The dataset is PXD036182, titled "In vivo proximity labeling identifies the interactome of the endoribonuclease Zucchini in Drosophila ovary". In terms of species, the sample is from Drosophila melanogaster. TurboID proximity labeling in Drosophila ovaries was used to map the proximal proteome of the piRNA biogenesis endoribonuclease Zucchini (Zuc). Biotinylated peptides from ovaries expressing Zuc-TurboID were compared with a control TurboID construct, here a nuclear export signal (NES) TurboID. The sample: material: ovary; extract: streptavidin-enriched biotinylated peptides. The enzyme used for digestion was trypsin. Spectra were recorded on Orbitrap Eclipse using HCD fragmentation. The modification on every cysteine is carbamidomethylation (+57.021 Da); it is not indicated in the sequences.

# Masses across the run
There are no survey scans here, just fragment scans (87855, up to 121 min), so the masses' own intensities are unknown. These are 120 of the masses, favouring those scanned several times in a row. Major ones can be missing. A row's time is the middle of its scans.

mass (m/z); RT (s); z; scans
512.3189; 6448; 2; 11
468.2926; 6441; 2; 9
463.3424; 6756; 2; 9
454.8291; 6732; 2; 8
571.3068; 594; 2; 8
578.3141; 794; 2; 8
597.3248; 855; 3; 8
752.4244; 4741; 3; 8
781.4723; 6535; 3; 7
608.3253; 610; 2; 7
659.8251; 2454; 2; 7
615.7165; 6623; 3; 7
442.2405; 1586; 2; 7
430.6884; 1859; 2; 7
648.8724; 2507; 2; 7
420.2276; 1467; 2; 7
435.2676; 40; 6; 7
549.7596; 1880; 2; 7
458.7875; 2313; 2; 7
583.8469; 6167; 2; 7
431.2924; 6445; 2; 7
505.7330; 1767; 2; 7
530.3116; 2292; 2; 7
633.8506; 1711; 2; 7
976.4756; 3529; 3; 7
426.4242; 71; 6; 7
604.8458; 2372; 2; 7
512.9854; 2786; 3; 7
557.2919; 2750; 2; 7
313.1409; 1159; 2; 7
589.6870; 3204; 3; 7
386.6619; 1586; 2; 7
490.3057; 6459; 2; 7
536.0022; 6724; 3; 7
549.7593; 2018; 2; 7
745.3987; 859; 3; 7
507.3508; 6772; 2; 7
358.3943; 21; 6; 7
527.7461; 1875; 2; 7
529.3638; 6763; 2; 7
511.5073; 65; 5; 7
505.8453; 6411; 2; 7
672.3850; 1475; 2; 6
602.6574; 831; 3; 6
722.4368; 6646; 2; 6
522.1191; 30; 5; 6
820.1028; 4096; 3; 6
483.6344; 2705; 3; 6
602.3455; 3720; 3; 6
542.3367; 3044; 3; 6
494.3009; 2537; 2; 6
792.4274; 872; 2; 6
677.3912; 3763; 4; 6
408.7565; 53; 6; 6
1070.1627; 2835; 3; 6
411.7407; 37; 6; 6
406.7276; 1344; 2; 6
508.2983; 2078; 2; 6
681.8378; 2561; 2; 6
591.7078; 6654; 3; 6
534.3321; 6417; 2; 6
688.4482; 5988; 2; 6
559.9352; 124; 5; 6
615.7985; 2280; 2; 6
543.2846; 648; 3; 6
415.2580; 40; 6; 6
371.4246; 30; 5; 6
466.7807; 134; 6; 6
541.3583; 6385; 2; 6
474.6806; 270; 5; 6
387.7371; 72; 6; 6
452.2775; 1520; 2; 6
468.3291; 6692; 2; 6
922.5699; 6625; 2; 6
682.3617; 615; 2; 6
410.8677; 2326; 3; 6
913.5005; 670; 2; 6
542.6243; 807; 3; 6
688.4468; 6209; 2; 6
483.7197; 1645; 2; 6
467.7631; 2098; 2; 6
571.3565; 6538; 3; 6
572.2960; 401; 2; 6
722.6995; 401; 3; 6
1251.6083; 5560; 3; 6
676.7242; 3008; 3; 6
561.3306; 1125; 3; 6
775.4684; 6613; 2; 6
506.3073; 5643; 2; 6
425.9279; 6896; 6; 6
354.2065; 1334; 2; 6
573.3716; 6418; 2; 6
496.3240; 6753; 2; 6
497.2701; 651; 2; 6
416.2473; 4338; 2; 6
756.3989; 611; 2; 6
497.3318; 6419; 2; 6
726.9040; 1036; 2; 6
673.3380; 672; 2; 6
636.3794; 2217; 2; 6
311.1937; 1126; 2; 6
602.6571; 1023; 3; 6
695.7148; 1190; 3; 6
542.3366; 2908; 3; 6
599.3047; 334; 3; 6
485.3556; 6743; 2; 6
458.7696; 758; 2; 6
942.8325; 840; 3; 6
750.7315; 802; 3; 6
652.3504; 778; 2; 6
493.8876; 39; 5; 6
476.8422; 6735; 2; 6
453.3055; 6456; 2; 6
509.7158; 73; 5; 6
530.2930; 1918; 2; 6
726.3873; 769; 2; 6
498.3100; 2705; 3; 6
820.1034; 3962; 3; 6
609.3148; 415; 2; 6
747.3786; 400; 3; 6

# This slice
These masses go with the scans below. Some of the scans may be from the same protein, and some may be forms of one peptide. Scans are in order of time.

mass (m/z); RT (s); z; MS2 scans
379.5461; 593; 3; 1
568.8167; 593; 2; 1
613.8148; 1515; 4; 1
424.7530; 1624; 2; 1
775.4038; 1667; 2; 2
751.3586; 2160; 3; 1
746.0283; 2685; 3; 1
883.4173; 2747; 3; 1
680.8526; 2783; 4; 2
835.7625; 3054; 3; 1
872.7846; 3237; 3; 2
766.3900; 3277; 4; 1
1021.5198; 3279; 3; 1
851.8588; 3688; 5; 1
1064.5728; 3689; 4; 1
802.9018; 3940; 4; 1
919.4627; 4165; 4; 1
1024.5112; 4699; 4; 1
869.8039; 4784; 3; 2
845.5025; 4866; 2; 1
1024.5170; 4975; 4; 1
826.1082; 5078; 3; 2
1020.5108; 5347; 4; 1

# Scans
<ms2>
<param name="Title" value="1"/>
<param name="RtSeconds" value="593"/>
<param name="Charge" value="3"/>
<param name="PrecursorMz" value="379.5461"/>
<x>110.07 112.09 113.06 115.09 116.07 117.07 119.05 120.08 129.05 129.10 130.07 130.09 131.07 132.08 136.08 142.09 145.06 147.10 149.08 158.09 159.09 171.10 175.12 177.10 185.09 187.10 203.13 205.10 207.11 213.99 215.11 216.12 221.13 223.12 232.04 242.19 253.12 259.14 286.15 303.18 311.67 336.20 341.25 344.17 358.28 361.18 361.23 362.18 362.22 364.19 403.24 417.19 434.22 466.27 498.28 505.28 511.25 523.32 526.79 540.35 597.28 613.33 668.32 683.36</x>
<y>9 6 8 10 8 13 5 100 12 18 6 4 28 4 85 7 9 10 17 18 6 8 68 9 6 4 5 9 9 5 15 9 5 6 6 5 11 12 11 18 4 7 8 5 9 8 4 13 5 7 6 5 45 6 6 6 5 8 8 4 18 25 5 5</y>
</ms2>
ID: KLVQAYMQR
Conf.: 0.99
Could also be: nothing close
From: Vitellogenin-1 (Yp1, P02843)
Assigned peaks:
mz,ion
112.09,imm(R-NH3)
136.08,imm(Y)
158.09,y_1-NH3
175.12,y_1
242.19,b_2
286.15,y_2-NH3
303.18,y_2
341.25,b_3
417.19,y_3-NH3
434.22,y_3
523.32,b_5-NH3
540.35,b_5
597.28,y_4
668.32,y_5

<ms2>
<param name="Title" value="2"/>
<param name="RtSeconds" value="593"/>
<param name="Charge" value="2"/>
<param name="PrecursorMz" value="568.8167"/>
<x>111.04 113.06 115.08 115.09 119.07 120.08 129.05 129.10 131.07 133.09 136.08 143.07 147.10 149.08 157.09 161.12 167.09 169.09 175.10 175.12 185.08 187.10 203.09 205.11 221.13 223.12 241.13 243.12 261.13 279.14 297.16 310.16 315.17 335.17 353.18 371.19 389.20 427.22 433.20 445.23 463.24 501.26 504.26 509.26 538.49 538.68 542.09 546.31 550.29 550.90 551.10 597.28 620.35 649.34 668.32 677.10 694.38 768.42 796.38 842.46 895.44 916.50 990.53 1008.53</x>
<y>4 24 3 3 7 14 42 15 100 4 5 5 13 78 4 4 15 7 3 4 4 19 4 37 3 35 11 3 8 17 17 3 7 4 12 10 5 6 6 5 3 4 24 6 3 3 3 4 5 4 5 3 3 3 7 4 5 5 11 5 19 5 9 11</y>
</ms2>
Same neutral mass as scan 1, in a different charge state and at about the same time. The peaks in common include that scan's y_1, y_4 and y_5.
ID: KLVQAYMQR
Conf.: 0.90
Could also be: nothing close
From: Vitellogenin-1 (Yp1, P02843)
Assigned peaks:
mz,ion
136.08,imm(Y)
175.12,y_1
597.28,y_4
668.32,y_5
796.38,y_6
895.44,y_7
1008.53,y_8

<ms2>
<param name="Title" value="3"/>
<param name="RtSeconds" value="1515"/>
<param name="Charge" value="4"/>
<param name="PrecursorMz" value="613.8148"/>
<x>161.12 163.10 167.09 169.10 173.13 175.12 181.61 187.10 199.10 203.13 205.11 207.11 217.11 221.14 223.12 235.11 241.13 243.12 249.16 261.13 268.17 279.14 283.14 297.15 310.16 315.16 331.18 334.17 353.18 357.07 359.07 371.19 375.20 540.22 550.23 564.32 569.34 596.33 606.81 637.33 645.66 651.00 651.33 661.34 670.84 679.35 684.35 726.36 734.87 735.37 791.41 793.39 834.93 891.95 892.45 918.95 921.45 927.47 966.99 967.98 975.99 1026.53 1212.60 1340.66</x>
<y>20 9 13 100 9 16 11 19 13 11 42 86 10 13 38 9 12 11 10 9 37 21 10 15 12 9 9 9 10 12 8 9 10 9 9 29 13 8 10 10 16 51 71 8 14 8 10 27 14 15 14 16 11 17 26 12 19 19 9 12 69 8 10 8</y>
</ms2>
ID: SFPAVPANSLQQYKQNDGFGKR
Conf.: 0.99
Could also be: nothing close
From: Vitellogenin-1 (Yp1, P02843)
Assigned peaks:
mz,ion
169.10,internal PA
175.12,y_1
207.11,a_2
235.11,b_2
268.17,internal PAV
283.14,internal PAN
297.15,internal NSL-H2O
315.16,internal NSL
331.18,y_6-H2O²⁺
564.32,y_5
606.81,y_10²⁺
651.00,y_17³⁺
651.33,y_17³⁺+i
661.34,y_6-H2O
670.84,y_11²⁺
679.35,y_6
726.36,y_12-NH3²⁺
734.87,y_12²⁺
735.37,y_12²⁺+i
791.41,y_13²⁺
793.39,y_7
834.93,y_14²⁺
891.95,y_15²⁺
892.45,y_15²⁺+i
918.95,y_16-NH3²⁺
921.45,y_8
927.47,y_16²⁺
966.99,y_17-H2O²⁺
975.99,y_17²⁺
1212.60,y_10
1340.66,y_11

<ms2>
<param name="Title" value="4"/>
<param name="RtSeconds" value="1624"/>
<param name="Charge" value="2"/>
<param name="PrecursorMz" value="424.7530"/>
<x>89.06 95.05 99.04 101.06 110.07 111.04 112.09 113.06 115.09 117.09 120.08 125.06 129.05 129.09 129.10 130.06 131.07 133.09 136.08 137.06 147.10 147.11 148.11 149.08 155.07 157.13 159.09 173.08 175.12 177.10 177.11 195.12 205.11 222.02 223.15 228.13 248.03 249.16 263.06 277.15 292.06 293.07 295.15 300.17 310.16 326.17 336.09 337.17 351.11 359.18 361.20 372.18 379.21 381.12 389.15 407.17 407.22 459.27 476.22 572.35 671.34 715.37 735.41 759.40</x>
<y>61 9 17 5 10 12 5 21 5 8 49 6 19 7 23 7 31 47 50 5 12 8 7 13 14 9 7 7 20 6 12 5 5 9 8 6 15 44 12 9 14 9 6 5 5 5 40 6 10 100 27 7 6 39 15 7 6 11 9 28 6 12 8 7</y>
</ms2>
ID: LYINIGR
Conf.: 0.60
Could also be: nothing close
From: HECT-type E3 ubiquitin transferase (HUWE1, X2JF73), if the peptide is right
Assigned peaks:
mz,ion
112.09,imm(R-NH3)
136.08,imm(Y)
175.12,y_1
249.16,a_2
277.15,b_2
459.27,y_4
572.35,y_5
735.41,y_6

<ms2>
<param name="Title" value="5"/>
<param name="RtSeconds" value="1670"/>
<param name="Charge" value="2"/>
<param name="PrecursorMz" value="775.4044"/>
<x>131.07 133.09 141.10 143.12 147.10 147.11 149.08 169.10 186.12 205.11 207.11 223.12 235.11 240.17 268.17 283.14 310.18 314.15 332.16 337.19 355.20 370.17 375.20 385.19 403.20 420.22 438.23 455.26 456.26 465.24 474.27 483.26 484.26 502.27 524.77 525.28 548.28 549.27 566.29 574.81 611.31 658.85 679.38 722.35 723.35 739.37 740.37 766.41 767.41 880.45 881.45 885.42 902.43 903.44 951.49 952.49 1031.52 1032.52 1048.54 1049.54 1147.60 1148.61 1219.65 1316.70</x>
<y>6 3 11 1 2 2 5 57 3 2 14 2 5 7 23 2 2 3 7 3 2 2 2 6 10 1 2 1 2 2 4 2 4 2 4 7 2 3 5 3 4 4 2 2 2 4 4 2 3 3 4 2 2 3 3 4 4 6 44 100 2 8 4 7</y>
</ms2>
Compared with scan 3, the neutral mass is about 902.44 Da lighter. Recurring here: scan 3's b_2. Shifted by that mass, divided by the ion's charge: that scan's y_11 to 438.23 (y_3 here), y_17²⁺ to 524.77 (y_9²⁺ here).
ID: SFPAVPANSLQQYK
Conf.: 0.99
Could also be: nothing close
From: Vitellogenin-1 (Yp1, P02843)
Assigned peaks:
mz,ion
147.11,y_1
207.11,a_2
235.11,b_2
268.17,internal PAV
283.14,internal PAN
310.18,y_2
314.15,b_3-H2O
332.16,b_3
370.17,internal PANS
375.20,a_4
385.19,b_4-H2O
403.20,b_4
420.22,y_3-H2O
438.23,y_3
474.27,a_5
483.26,internal PANSL
484.26,b_5-H2O
502.27,b_5
524.77,y_9²⁺
548.28,y_4-H2O
549.27,y_4-NH3
566.29,y_4
611.31,internal PANSLQ
679.38,y_5
766.41,y_6
880.45,y_7
951.49,y_8
1031.52,y_9-NH3
1048.54,y_9
1147.60,y_10

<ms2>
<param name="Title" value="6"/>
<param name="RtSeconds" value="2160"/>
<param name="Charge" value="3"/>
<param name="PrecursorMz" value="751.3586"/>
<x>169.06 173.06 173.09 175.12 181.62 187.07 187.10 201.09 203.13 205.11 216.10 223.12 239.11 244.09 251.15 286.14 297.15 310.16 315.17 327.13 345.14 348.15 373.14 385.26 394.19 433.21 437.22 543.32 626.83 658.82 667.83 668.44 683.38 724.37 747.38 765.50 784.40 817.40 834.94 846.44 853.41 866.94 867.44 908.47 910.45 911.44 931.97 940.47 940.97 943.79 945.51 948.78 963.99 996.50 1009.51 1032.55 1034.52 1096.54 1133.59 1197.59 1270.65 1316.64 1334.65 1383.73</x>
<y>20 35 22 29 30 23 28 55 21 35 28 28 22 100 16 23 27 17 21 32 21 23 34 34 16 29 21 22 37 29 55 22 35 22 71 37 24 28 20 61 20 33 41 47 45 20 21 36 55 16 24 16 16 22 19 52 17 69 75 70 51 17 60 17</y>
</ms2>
ID: GDAEFVDAIHTSVYGM(ox)GTPIR
Conf.: 0.99
Could also be: nothing close
From: Vitellogenin-1 (Yp1, P02843)
Assigned peaks:
mz,ion
173.06,b_2
173.09,internal AE-CO
175.12,y_1
187.07,internal DA
201.09,internal AE
216.10,a_3
239.11,internal HT
244.09,b_3
251.15,internal IH
286.14,internal VDA
345.14,a_4
348.15,internal AEF
373.14,b_4
385.26,y_3
433.21,internal FVDA
437.22,internal DAIH
543.32,y_5
658.82,y_12-H2O²⁺
667.83,y_12²⁺
683.38,y_7-CH4SO
724.37,y_13²⁺
747.38,y_7
817.40,y_15²⁺
834.94,y_16-CH4SO²⁺
846.44,y_8-CH4SO
866.94,y_16²⁺
867.44,y_16²⁺+i
908.47,y_17-CH4SO²⁺
910.45,y_8
931.97,y_17-NH3²⁺
940.47,y_17²⁺
940.97,y_17²⁺+i
945.51,y_9-CH4SO
1009.51,y_9
1032.55,y_10-CH4SO
1096.54,y_10
1133.59,y_11-CH4SO
1197.59,y_11
1270.65,y_12-CH4SO
1316.64,y_12-H2O
1334.65,y_12
1383.73,y_13-CH4SO

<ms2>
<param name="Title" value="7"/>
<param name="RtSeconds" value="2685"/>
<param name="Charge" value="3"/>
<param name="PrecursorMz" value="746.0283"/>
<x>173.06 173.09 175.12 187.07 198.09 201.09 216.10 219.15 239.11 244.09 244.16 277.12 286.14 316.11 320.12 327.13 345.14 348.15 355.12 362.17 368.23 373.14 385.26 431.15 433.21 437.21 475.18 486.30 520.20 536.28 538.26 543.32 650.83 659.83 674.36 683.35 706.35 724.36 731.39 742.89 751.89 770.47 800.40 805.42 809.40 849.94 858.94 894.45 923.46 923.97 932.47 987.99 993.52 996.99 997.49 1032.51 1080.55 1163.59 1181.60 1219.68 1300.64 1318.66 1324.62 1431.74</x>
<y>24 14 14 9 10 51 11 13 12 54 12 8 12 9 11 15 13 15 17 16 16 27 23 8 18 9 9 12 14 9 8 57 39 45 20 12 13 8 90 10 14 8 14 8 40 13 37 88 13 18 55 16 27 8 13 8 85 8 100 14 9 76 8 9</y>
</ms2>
Against scan 6, this peptide measures about 15.99 Da lighter. Shared peaks include scan 6's b_2, b_3, b_4, y_1, y_3 and y_5. Moved by the same mass: that scan's y_7 to 731.39, y_8 to 894.45, y_9 to 993.52, y_10 to 1080.55, y_11 to 1181.60.
ID: GDAEFVDAIHTSVYGMGTPIR
Conf.: 0.99
Could also be: nothing close
From: Vitellogenin-1 (Yp1, P02843)
Assigned peaks:
mz,ion
173.06,b_2
173.09,internal AE-CO
175.12,y_1
187.07,internal DA
201.09,internal AE
216.10,a_3
239.11,internal HT
244.09,b_3
277.12,internal EF
286.14,internal VDA
316.11,internal DAE
345.14,a_4
348.15,internal AEF
355.12,b_4-H2O
362.17,internal FVD
368.23,y_3-NH3
373.14,b_4
385.26,y_3
433.21,internal FVDA
437.21,internal DAIH
486.30,y_4
520.20,b_5
543.32,y_5
650.83,y_12-H2O²⁺
659.83,y_12²⁺
674.36,y_6
731.39,y_7
742.89,y_14-H2O²⁺
751.89,y_14²⁺
800.40,y_15-H2O²⁺
809.40,y_15²⁺
849.94,y_16-H2O²⁺
858.94,y_16²⁺
894.45,y_8
923.46,y_17-H2O²⁺
923.97,y_17-H2O²⁺+i
932.47,y_17²⁺
987.99,y_18-H2O²⁺
993.52,y_9
996.99,y_18²⁺
997.49,y_18²⁺+i
1032.51,y_19²⁺
1080.55,y_10
1163.59,y_11-H2O
1181.60,y_11
1300.64,y_12-H2O
1318.66,y_12
1324.62,b_13-H2O
1431.74,y_13

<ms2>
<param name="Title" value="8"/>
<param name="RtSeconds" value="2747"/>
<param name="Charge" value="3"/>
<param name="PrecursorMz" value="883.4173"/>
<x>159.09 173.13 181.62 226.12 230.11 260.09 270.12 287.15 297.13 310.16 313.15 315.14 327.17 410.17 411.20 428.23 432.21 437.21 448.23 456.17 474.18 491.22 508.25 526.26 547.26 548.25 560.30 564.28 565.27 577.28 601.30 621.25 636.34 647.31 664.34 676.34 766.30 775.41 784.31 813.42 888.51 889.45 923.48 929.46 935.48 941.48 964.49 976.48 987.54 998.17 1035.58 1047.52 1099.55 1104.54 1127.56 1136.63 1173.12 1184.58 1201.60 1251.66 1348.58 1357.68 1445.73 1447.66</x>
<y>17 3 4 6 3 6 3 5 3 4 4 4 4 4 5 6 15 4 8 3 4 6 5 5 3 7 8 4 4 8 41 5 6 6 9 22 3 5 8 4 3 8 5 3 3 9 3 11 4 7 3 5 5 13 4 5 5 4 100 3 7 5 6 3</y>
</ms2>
ID: SGDVDFYPNGPAAGVPGASNVVEAAMR
Conf.: 0.99
Could also be: nothing close
From: Vitellogenin-1 (Yp1, P02843)
Assigned peaks:
mz,ion
226.12,internal GPA
260.09,b_3
313.15,internal PGAS
437.21,internal PNGPA
448.23,y_4
456.17,b_5-H2O
474.18,b_5
508.25,internal PNGPAA
526.26,internal PGASNV
577.28,y_5
601.30,y_12²⁺
621.25,b_6
676.34,y_6
766.30,b_7-H2O
775.41,y_7
784.31,b_7
889.45,y_8
976.48,y_9
1047.52,y_10
1104.54,y_11
1184.58,y_12-NH3
1201.60,y_12
1348.58,b_14
1357.68,y_14
1447.66,b_15

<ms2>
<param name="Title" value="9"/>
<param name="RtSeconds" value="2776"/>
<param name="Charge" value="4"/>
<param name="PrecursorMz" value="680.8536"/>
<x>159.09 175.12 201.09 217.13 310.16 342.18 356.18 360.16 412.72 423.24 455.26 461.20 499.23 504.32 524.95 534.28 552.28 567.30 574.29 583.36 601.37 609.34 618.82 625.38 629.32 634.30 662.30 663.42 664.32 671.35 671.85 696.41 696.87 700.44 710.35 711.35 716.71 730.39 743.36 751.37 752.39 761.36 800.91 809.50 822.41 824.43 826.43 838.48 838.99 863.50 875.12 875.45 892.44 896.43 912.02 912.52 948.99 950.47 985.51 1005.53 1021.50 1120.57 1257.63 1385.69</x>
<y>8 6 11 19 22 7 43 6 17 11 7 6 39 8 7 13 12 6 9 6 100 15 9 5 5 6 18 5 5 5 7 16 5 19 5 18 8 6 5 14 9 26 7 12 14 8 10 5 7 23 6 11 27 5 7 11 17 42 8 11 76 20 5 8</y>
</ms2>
ID: PFDTIHLIGQNVGAHVAGAAAQEFTR
Conf.: 0.99
Could also be: nothing close
From: Vitellogenin-1 (Yp1, P02843)
Assigned peaks:
mz,ion
175.12,y_1
217.13,a_2
342.18,internal QNV
356.18,b_6²⁺
360.16,b_3
412.72,b_7²⁺
423.24,y_3
461.20,b_4
534.28,b_15³⁺
552.28,y_4
567.30,b_16³⁺
574.29,b_5
618.82,b_11²⁺
629.32,y_12²⁺
696.87,b_13²⁺
711.35,b_6
751.37,y_6
800.91,b_15²⁺
822.41,y_7
824.43,b_7
875.12,y_25³⁺
875.45,y_25³⁺+i
892.44,y_18²⁺
948.99,y_19²⁺
950.47,y_9
985.51,b_20²⁺
1005.53,y_20²⁺
1021.50,y_10
1120.57,y_11
1257.63,y_12
1385.69,y_14

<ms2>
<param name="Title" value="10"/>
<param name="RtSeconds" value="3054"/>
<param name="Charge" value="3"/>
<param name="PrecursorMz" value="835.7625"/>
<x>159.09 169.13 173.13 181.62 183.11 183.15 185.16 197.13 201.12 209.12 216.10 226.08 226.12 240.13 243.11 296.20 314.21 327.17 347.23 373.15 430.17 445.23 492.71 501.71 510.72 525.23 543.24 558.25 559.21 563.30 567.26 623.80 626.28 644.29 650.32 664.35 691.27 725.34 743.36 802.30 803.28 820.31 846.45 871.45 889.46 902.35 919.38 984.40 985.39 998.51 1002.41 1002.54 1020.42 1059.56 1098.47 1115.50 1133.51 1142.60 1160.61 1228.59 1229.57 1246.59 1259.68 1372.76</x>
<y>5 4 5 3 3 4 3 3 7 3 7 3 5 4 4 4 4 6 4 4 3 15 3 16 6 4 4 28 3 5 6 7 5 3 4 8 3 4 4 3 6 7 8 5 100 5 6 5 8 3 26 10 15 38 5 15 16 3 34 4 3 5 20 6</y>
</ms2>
ID: QNFGEDEVTIIVTGLPQTSETVK
Conf.: 0.99
Could also be: nothing close
From: Vitellogenin-1 (Yp1, P02843)
Assigned peaks:
mz,ion
173.13,internal VT-CO
183.11,internal VT-H2O
201.12,internal VT
226.08,b_2-NH3
226.12,internal PQ
243.11,b_2
296.20,internal VTI-H2O
314.21,internal VTI
327.17,internal PQT
347.23,y_3
373.15,b_3-NH3
430.17,b_4-NH3
445.23,y_8²⁺
543.24,internal PQTSE
559.21,b_5-NH3
563.30,y_5
644.29,internal PQTSET
664.35,y_6
691.27,b_6
802.30,b_7-H2O
803.28,b_7-NH3
820.31,b_7
871.45,y_8-H2O
889.46,y_8
902.35,b_8-NH3
919.38,b_8
1002.41,b_9-H2O
1002.54,y_9
1020.42,b_9
1059.56,y_10
1115.50,b_10-H2O
1133.51,b_10
1142.60,y_11-H2O
1160.61,y_11
1228.59,b_11-H2O
1229.57,b_11-NH3
1246.59,b_11
1259.68,y_12
1372.76,y_13

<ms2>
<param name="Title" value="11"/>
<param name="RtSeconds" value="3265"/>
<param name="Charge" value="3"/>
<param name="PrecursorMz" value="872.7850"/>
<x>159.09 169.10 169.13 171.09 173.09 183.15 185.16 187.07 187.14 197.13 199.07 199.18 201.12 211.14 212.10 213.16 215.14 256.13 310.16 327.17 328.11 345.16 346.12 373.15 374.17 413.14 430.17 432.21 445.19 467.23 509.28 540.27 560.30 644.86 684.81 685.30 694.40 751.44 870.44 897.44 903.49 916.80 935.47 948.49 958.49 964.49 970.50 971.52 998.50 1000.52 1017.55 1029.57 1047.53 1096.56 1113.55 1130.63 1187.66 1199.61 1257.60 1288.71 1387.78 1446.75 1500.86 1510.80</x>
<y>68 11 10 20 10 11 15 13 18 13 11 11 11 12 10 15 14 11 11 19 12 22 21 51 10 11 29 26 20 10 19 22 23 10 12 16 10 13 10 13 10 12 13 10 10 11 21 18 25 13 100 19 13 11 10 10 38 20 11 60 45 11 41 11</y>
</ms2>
ID: (pyro)-QNFGEDEVTIIVTGLPQTSETVKK
Conf.: 0.90
Could also be: nothing close
From: Vitellogenin-1 (Yp1, P02843)
Assigned peaks:
mz,ion
183.15,internal LP-CO
185.16,internal IV-CO
187.07,internal GE
187.14,internal TI-CO
197.13,internal TI-H2O
201.12,internal VT
211.14,internal LP
213.16,internal IV
215.14,internal TI
327.17,internal PQT
345.16,a_3
373.15,b_3
413.14,b_4-NH3
430.17,b_4
445.19,internal DEVT
509.28,y_9²⁺
644.86,y_12²⁺
694.40,y_13²⁺
1000.52,y_9-NH3
1017.55,y_9
1029.57,y_19²⁺
1130.63,y_10
1187.66,y_11
1288.71,y_12
1387.78,y_13
1500.86,y_14

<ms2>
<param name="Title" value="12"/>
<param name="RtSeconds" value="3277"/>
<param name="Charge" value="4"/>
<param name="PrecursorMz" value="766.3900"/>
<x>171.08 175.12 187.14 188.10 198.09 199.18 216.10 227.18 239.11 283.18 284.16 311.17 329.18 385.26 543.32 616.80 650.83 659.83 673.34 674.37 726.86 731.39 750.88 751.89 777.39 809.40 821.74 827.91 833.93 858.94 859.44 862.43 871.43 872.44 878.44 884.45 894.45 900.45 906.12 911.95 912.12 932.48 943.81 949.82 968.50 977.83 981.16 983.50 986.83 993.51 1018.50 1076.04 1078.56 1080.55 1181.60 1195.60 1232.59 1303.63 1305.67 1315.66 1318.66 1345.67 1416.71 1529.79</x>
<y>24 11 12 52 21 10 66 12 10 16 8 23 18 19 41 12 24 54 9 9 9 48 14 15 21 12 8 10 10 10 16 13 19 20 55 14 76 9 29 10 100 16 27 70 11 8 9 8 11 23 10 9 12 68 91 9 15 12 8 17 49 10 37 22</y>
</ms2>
Against scan 7, this peptide measures about 826.47 Da heavier. Recurring here: scan 7's y_10, y_11, y_12, y_12²⁺, y_14²⁺, y_15²⁺, y_16²⁺ and y_17²⁺.
ID: NTLTGLARGDAEFVDAIHTSVYGMGTPIR
Conf.: 0.99
Could also be: nothing close
From: Vitellogenin-1 (Yp1, P02843)
Assigned peaks:
mz,ion
175.12,y_1
188.10,a_2
198.09,b_2-H2O
216.10,b_2
239.11,internal HT
311.17,b_3-H2O
329.18,b_3
385.26,y_3
543.32,y_5
650.83,y_12-H2O²⁺
659.83,y_12²⁺
674.37,y_6
731.39,y_7
751.89,y_14²⁺
809.40,y_15²⁺
821.74,y_23³⁺
858.94,y_16²⁺
859.44,y_24³⁺
878.44,y_25³⁺
894.45,y_8
912.12,y_26³⁺
932.48,y_17²⁺
949.82,y_27³⁺
983.50,y_28³⁺
993.51,y_9
1076.04,b_21-H2O²⁺
1080.55,y_10
1181.60,y_11
1318.66,y_12

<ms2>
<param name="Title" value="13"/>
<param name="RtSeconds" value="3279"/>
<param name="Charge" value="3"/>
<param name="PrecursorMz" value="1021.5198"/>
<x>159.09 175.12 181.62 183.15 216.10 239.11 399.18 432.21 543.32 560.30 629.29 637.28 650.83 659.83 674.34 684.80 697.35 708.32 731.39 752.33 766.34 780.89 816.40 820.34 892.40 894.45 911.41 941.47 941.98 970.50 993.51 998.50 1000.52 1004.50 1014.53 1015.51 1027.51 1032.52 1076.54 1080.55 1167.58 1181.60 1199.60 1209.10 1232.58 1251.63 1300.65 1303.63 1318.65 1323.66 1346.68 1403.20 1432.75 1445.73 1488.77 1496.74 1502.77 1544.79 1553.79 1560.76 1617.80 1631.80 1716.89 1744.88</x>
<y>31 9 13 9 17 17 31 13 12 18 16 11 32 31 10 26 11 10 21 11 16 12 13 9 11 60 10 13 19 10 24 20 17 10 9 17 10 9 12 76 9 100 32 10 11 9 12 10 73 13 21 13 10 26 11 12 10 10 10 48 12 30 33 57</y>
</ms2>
Same neutral mass as scan 12, at another charge and at about the same time. Recurring here: that scan's y_5, y_7, y_8, y_9, y_10, y_11, y_12 and y_12²⁺.
ID: NTLTGLARGDAEFVDAIHTSVYGMGTPIR
Conf.: 0.99
Could also be: nothing close
From: Vitellogenin-1 (Yp1, P02843)
Assigned peaks:
mz,ion
175.12,y_1
216.10,b_2
239.11,internal HT
543.32,y_5
650.83,y_12-H2O²⁺
659.83,y_12²⁺
731.39,y_7
780.89,b_15²⁺
816.40,b_16²⁺
894.45,y_8
941.47,b_18²⁺
941.98,b_18²⁺+i
993.51,y_9
1015.51,p-H2O³⁺
1032.52,y_19²⁺
1076.54,b_21-NH3²⁺
1080.55,y_10
1181.60,y_11
1199.60,b_12
1300.65,y_12-H2O
1318.65,y_12
1346.68,b_13
1445.73,b_14
1502.77,y_14
1560.76,b_15
1617.80,y_15
1631.80,b_16
1716.89,y_16
1744.88,b_17

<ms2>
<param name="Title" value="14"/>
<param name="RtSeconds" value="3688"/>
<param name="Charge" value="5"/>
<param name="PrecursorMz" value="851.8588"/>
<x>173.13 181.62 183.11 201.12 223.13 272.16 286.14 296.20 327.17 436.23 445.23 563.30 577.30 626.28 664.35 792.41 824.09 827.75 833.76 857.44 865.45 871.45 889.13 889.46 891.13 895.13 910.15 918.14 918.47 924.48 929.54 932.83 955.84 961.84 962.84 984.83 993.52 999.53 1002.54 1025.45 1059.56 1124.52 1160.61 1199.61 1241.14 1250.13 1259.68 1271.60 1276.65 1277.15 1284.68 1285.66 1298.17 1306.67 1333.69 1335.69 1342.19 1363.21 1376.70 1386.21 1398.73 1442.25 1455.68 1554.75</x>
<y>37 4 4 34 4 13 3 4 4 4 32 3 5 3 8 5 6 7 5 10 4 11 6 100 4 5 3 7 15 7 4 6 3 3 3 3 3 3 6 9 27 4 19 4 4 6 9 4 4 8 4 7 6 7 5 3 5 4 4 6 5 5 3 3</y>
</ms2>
Compared with scan 10, this peptide measures about 1749.99 Da heavier. The peaks in common include that scan's y_5, y_6, y_8, y_8²⁺, y_9, y_10, y_11 and y_12.
ID: TVAPLNEMIQRLKQKQNFGEDEVTIIVTGLPQTSETVK
Conf.: 0.90
Could also be: nothing close
From: Vitellogenin-1 (Yp1, P02843)
Assigned peaks:
mz,ion
173.13,a_2
183.11,b_2-H2O
201.12,b_2
272.16,b_3
327.17,internal PQT
436.23,y_8-H2O²⁺
445.23,y_8²⁺
563.30,y_5
664.35,y_6
792.41,y_7
857.44,b_22³⁺
871.45,y_8-H2O
889.46,y_8
961.84,b_25³⁺
999.53,b_26³⁺
1002.54,y_9
1059.56,y_10
1160.61,y_11
1259.68,y_12
1276.65,b_22-H2O²⁺
1277.15,b_22-NH3²⁺
1285.66,b_22²⁺
1376.70,b_24-H2O²⁺
1442.25,b_25²⁺

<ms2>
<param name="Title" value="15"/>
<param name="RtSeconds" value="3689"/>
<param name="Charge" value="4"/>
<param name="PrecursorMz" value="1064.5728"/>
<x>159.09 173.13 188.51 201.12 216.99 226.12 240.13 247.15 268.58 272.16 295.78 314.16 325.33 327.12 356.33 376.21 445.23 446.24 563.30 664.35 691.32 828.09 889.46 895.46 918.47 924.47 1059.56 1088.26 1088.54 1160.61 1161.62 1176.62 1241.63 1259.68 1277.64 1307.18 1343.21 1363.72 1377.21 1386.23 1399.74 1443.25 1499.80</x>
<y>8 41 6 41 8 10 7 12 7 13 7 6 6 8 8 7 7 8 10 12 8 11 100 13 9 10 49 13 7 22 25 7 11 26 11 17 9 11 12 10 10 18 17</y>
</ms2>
The same neutral mass as scan 14, at another charge and at about the same time. Recurring here: scan 14's b_3, y_5, y_6, y_8, y_8²⁺, y_10, y_11 and y_12.
ID: TVAPLNEMIQRLKQKQNFGEDEVTIIVTGLPQTSETVK
Conf.: 0.60
Could also be: nothing close
From: Vitellogenin-1 (Yp1, P02843), if the peptide is right
Assigned peaks:
mz,ion
173.13,a_2
201.12,b_2
226.12,internal PQ
272.16,b_3
445.23,y_8²⁺
563.30,y_5
664.35,y_6
889.46,y_8
1059.56,y_10
1160.61,y_11
1161.62,y_11+i
1259.68,y_12
1377.21,b_24-NH3²⁺

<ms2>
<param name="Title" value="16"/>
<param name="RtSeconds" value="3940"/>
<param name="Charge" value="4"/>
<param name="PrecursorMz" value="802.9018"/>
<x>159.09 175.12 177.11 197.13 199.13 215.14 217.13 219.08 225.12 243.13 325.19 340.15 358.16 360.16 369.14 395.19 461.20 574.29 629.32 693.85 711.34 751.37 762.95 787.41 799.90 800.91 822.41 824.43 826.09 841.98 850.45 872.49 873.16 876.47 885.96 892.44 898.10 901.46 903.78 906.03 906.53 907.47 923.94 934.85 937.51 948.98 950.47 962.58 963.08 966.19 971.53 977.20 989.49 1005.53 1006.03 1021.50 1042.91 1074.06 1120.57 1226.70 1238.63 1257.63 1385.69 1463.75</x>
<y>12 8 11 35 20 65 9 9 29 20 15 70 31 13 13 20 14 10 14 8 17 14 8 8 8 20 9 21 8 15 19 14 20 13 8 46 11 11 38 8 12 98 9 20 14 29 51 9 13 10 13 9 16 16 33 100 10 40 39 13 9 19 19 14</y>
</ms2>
Compared with scan 9, the neutral mass is about 488.19 Da heavier. Shared peaks include that scan's y_10, y_11, y_12, y_12²⁺, y_14, y_18²⁺, y_19²⁺ and y_20²⁺.
ID: ELDMPFDTIHLIGQNVGAHVAGAAAQEFTR
Conf.: 0.99
Could also be: nothing close
From: Vitellogenin-1 (Yp1, P02843)
Assigned peaks:
mz,ion
175.12,y_1
215.14,a_2
225.12,b_2-H2O
243.13,b_2
340.15,b_3-H2O
358.16,b_3
360.16,internal LDM
461.20,internal PFDT
574.29,internal PFDTI
629.32,y_12²⁺
711.34,internal PFDTIH
751.37,y_6
799.90,y_16²⁺
822.41,y_7
826.09,y_24³⁺
892.44,y_18²⁺
907.47,y_26³⁺
948.98,y_19²⁺
950.47,y_9
989.49,y_28³⁺
1005.53,y_20²⁺
1006.03,y_20²⁺+i
1021.50,y_10
1074.06,y_21²⁺
1120.57,y_11
1238.63,y_24²⁺
1257.63,y_12
1385.69,y_14

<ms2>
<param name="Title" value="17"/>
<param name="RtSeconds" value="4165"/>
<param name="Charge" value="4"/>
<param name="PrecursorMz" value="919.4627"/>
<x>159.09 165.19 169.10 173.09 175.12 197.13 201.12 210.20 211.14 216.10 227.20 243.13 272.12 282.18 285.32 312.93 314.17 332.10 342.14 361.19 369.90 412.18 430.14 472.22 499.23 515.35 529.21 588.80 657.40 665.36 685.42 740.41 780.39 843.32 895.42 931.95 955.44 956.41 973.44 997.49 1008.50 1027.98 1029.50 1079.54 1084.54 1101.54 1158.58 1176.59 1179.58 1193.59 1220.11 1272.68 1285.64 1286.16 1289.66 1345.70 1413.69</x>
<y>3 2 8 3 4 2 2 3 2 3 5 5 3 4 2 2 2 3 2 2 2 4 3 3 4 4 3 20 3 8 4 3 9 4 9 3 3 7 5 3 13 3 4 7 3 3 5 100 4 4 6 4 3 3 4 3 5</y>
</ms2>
ID: MDNSVNQALKPSQWLSGSQLEAIPALDDFTIER at M+1
Conf.: 0.90
Could also be: nothing close
From: Vitellogenin-1 (Yp1, P02843)
Assigned peaks:
mz,ion
159.09,imm(W)
169.10,internal PA
175.12,y_1
201.12,internal LS
211.14,internal IP
216.10,internal SQ
243.13,internal LE
282.18,internal AIP
314.17,internal LEA
430.14,b_4-H2O
499.23,internal PSQW
529.21,b_5-H2O
588.80,y_10²⁺
665.36,y_5
780.39,y_6
843.32,b_8-NH3
895.42,y_7
955.44,b_9-H2O
956.41,b_9-NH3
973.44,b_9
1008.50,y_8
1027.98,b_19-NH3²⁺
1079.54,y_9
1084.54,b_20-NH3²⁺
1101.54,b_10
1158.58,y_10-H2O
1176.59,y_10
1289.66,y_11
1413.69,b_13

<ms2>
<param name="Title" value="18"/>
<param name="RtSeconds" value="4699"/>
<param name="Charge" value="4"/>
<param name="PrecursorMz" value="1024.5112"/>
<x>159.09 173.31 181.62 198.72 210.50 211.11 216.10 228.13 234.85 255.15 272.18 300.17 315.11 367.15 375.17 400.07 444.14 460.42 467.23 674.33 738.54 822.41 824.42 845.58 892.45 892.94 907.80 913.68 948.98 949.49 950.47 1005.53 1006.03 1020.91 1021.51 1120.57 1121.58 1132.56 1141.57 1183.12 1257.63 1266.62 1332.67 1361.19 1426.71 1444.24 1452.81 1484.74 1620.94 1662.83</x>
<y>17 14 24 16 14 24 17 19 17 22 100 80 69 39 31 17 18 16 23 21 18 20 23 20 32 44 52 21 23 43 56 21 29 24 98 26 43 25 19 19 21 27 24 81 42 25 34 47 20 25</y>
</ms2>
Compared with scan 16, the neutral mass is about 886.44 Da heavier. The peaks in common include scan 16's y_7, y_9, y_10, y_11, y_12, y_18²⁺, y_19²⁺ and y_20²⁺.
ID: WIVQM(ox)VNELDMPFDTIHLIGQNVGAHVAGAAAQEFTR
Conf.: 0.80
Could also be: WIVQMVNELDM(ox)PFDTIHLIGQNVGAHVAGAAAQEFTR - 0.10
From: Vitellogenin-1 (Yp1, P02843)
Assigned peaks (first sequence):
mz,ion
159.09,imm(W)
228.13,internal VGA
272.18,a_2
300.17,b_2
375.17,internal VQM(ox)
467.23,y_9-NH3²⁺
674.33,b_5
822.41,y_7
892.45,y_18²⁺
892.94,y_18²⁺+i
948.98,y_19²⁺
949.49,y_19²⁺+i
950.47,y_9
1005.53,y_20²⁺
1006.03,y_20²⁺+i
1021.51,y_10
1120.57,y_11
1257.63,y_12

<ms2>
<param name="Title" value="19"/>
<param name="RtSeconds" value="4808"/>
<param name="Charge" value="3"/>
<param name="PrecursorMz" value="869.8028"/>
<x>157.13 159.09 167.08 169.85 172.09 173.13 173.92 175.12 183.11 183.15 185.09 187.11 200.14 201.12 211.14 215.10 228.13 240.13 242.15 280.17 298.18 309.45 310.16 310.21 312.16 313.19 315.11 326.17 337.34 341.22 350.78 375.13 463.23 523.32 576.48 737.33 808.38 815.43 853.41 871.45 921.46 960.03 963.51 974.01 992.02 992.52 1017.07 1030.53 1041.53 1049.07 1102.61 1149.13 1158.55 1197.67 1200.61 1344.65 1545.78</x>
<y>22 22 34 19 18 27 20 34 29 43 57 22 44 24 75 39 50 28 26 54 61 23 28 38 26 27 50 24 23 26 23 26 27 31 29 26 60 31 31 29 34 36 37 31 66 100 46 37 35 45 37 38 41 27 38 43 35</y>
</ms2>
ID: no reliable match

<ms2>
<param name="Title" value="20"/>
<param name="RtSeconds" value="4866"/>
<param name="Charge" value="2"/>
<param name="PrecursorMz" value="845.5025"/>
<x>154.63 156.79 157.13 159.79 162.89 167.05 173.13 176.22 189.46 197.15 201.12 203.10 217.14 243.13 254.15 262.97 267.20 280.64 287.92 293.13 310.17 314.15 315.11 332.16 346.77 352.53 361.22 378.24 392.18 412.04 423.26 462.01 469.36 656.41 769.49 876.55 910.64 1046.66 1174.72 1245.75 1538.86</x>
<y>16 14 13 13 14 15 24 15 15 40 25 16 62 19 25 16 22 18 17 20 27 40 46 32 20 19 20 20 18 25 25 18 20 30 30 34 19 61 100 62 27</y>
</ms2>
ID: MLSLAGAGINILLLYK
Conf.: 0.90
Could also be: nothing close
From: Dol-P-Glc:Glc(2)Man(9)GlcNAc(2)-PP-Dol alpha-1,2-glucosyltransferase (Alg10, Q8T8L8)
Assigned peaks:
mz,ion
217.14,a_2
310.17,y_2
314.15,b_3-H2O
332.16,b_3
423.26,y_3
876.55,y_7
1046.66,y_9
1174.72,y_11
1245.75,y_12

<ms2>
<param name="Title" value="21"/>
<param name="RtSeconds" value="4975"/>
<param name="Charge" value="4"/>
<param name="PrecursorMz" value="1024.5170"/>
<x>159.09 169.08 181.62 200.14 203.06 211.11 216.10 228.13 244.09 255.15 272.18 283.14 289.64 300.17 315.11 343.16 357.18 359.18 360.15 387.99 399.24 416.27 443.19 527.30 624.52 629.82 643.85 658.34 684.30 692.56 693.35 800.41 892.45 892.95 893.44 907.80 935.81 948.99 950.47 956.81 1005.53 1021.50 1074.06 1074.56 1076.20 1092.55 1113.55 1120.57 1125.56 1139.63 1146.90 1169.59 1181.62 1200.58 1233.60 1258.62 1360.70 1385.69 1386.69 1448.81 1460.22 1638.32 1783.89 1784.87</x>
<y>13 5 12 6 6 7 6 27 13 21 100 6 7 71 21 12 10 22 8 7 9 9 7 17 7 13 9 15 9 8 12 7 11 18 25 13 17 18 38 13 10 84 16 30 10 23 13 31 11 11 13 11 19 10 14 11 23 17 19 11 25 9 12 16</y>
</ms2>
Compared with scan 16, this peptide measures about 886.46 Da heavier. The peaks in common include that scan's y_9, y_10, y_11, y_14, y_18²⁺, y_19²⁺, y_20²⁺ and y_21²⁺.
ID: WIVQMVNELDM(ox)PFDTIHLIGQNVGAHVAGAAAQEFTR
Conf.: 0.85
Could also be: nothing close
From: Vitellogenin-1 (Yp1, P02843)
Assigned peaks:
mz,ion
159.09,imm(W)
216.10,internal NE-CO
228.13,internal VQ
244.09,internal NE
272.18,a_2
300.17,b_2
343.16,internal VNE
357.18,internal NEL
359.18,internal VQM
360.15,internal PFD
399.24,b_3
527.30,b_4
658.34,b_5
693.35,y_14²⁺
892.45,y_18²⁺
892.95,y_18²⁺+i
893.44,y_8
948.99,y_19²⁺
950.47,y_9
1005.53,y_20²⁺
1021.50,y_10
1074.06,y_21²⁺
1074.56,y_21²⁺+i
1113.55,y_31³⁺
1120.57,y_11
1360.70,y_26²⁺
1385.69,y_14
1386.69,y_14+i
1783.89,y_18
1784.87,y_33²⁺

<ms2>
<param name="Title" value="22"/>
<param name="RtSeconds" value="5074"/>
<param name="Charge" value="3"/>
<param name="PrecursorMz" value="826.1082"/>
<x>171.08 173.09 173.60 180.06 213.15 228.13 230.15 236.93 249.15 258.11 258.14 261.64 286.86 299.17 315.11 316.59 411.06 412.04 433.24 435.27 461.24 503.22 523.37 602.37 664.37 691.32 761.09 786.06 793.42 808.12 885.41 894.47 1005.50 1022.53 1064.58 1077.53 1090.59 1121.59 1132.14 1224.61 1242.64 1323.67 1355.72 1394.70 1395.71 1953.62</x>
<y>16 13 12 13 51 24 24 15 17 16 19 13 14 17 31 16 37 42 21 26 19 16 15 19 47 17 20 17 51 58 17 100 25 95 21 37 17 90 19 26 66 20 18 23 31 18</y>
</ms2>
ID: YKPSYILFTEIVQTEQTFLR
Conf.: 0.90
Could also be: nothing close
From: ATP-dependent RNA helicase DHX33 (ath, Q9VL25)
Assigned peaks:
mz,ion
228.13,internal VQ
258.11,internal EQ
433.24,b_7²⁺
435.27,y_3
461.24,internal PSYI
664.37,y_5
793.42,y_6
894.47,y_7
1005.50,y_8-NH3
1022.53,y_8
1121.59,y_9
1242.64,b_10
1355.72,b_11

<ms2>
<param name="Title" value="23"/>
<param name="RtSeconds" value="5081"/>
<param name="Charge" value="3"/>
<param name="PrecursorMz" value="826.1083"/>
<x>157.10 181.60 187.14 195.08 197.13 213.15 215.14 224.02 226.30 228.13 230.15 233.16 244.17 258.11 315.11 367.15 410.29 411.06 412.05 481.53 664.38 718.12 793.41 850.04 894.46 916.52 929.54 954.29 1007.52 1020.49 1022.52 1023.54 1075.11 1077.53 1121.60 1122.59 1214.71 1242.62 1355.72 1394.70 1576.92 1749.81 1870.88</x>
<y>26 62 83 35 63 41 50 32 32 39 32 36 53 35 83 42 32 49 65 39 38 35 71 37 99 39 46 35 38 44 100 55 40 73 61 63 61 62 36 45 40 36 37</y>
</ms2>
The same precursor as scan 22 and at about the same time. Shared peaks include scan 22's b_10, b_11, y_5, y_6, y_7, y_8 and y_9.
ID: YKPSYILFTEIVQTEQTFLR
Conf.: 0.90
Could also be: nothing close
From: ATP-dependent RNA helicase DHX33 (ath, Q9VL25)
Assigned peaks:
mz,ion
664.38,y_5
793.41,y_6
894.46,y_7
1022.52,y_8
1121.60,y_9
1242.62,b_10
1355.72,b_11

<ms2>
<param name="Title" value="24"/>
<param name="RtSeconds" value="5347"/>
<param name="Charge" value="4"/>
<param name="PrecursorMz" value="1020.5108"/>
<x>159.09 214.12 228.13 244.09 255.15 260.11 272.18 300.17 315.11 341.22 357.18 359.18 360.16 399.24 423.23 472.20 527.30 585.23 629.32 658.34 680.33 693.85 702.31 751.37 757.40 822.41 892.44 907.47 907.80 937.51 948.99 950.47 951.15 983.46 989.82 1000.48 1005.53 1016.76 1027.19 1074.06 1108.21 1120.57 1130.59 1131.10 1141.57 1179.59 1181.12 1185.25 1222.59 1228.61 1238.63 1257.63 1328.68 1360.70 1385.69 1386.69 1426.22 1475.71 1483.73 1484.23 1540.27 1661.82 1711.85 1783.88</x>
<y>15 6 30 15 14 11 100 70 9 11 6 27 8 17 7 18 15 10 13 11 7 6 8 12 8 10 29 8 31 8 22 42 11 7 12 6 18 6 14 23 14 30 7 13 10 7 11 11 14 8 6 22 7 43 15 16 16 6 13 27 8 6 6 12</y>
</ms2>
Against scan 21, the neutral mass is about 16.02 Da lighter. Shared peaks include that scan's y_11, y_14, y_18, y_18²⁺, y_19²⁺, y_20²⁺, y_21²⁺ and y_26²⁺. Moved by the same mass, divided by the ion's charge: scan 21's y_31³⁺ to 1108.21.
ID: WIVQMVNELDMPFDTIHLIGQNVGAHVAGAAAQEFTR
Conf.: 0.99
Could also be: nothing close
From: Vitellogenin-1 (Yp1, P02843)
Assigned peaks:
mz,ion
159.09,imm(W)
214.12,internal VN
228.13,internal VQ
244.09,internal NE
260.11,internal QM
272.18,a_2
300.17,b_2
341.22,internal IVQ
357.18,internal NEL
359.18,internal VQM
360.16,internal LDM
399.24,b_3
423.23,y_3
472.20,internal NELD
527.30,b_4
629.32,y_12²⁺
658.34,b_5
680.33,y_5
751.37,y_6
757.40,b_6
822.41,y_7
892.44,y_18²⁺
907.47,y_26³⁺
948.99,y_19²⁺
950.47,y_9
951.15,y_27³⁺
983.46,b_8-NH3
1000.48,b_8
1005.53,y_20²⁺
1027.19,y_29³⁺
1074.06,y_21²⁺
1108.21,y_31³⁺
1120.57,y_11
1130.59,y_22²⁺
1181.12,y_23²⁺
1228.61,b_10
1238.63,y_24²⁺
1257.63,y_12
1328.68,y_13
1360.70,y_26²⁺
1385.69,y_14
1386.69,y_14+i
1426.22,y_27²⁺
1483.73,y_28²⁺
1484.23,y_28²⁺+i
1540.27,y_29²⁺
1661.82,y_31²⁺
1783.88,y_18

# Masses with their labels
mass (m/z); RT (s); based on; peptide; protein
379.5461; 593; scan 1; KLVQAYMQR; Yp1
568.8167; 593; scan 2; KLVQAYMQR; Yp1
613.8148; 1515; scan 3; SFPAVPANSLQQYKQNDGFGKR; Yp1
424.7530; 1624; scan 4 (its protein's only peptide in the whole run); LYINIGR (uncertain); HUWE1, if the peptide is right (rests on one peptide)
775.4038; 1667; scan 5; SFPAVPANSLQQYK; Yp1
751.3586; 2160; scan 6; GDAEFVDAIHTSVYGM(ox)GTPIR; Yp1
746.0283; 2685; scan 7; GDAEFVDAIHTSVYGMGTPIR; Yp1
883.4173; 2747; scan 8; SGDVDFYPNGPAAGVPGASNVVEAAMR; Yp1
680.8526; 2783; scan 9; PFDTIHLIGQNVGAHVAGAAAQEFTR; Yp1
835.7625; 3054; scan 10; QNFGEDEVTIIVTGLPQTSETVK; Yp1
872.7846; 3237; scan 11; (pyro)-QNFGEDEVTIIVTGLPQTSETVKK; Yp1
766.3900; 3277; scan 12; NTLTGLARGDAEFVDAIHTSVYGMGTPIR; Yp1
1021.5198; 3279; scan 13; NTLTGLARGDAEFVDAIHTSVYGMGTPIR; Yp1
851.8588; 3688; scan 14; TVAPLNEMIQRLKQKQNFGEDEVTIIVTGLPQTSETVK; Yp1
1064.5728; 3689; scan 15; TVAPLNEMIQRLKQKQNFGEDEVTIIVTGLPQTSETVK (uncertain); Yp1, if the peptide is right
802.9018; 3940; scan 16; ELDMPFDTIHLIGQNVGAHVAGAAAQEFTR; Yp1
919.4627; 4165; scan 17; MDNSVNQALKPSQWLSGSQLEAIPALDDFTIER at M+1; Yp1
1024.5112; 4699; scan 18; WIVQM(ox)VNELDMPFDTIHLIGQNVGAHVAGAAAQEFTR (site uncertain); Yp1
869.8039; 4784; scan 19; unknown; -
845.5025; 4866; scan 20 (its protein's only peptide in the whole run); MLSLAGAGINILLLYK; Alg10 (rests on one peptide)
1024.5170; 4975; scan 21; WIVQMVNELDM(ox)PFDTIHLIGQNVGAHVAGAAAQEFTR; Yp1
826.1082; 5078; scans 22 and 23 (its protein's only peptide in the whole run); YKPSYILFTEIVQTEQTFLR; ath (rests on one peptide)
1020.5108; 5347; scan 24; WIVQMVNELDMPFDTIHLIGQNVGAHVAGAAAQEFTR; Yp1

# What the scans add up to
- Scans 1, 2, 3, 5, 6, 7, 8, 9, 10, 11, 12, 13, 14, 16, 17, 18, 21 and 24: 13 peptides of Vitellogenin-1 (Yp1, P02843). These scans cover residues 25-57, 104-142, 146-154, 234-270, 293-348 and 364-385 of its 439 residues. Scan 15 may belong here too.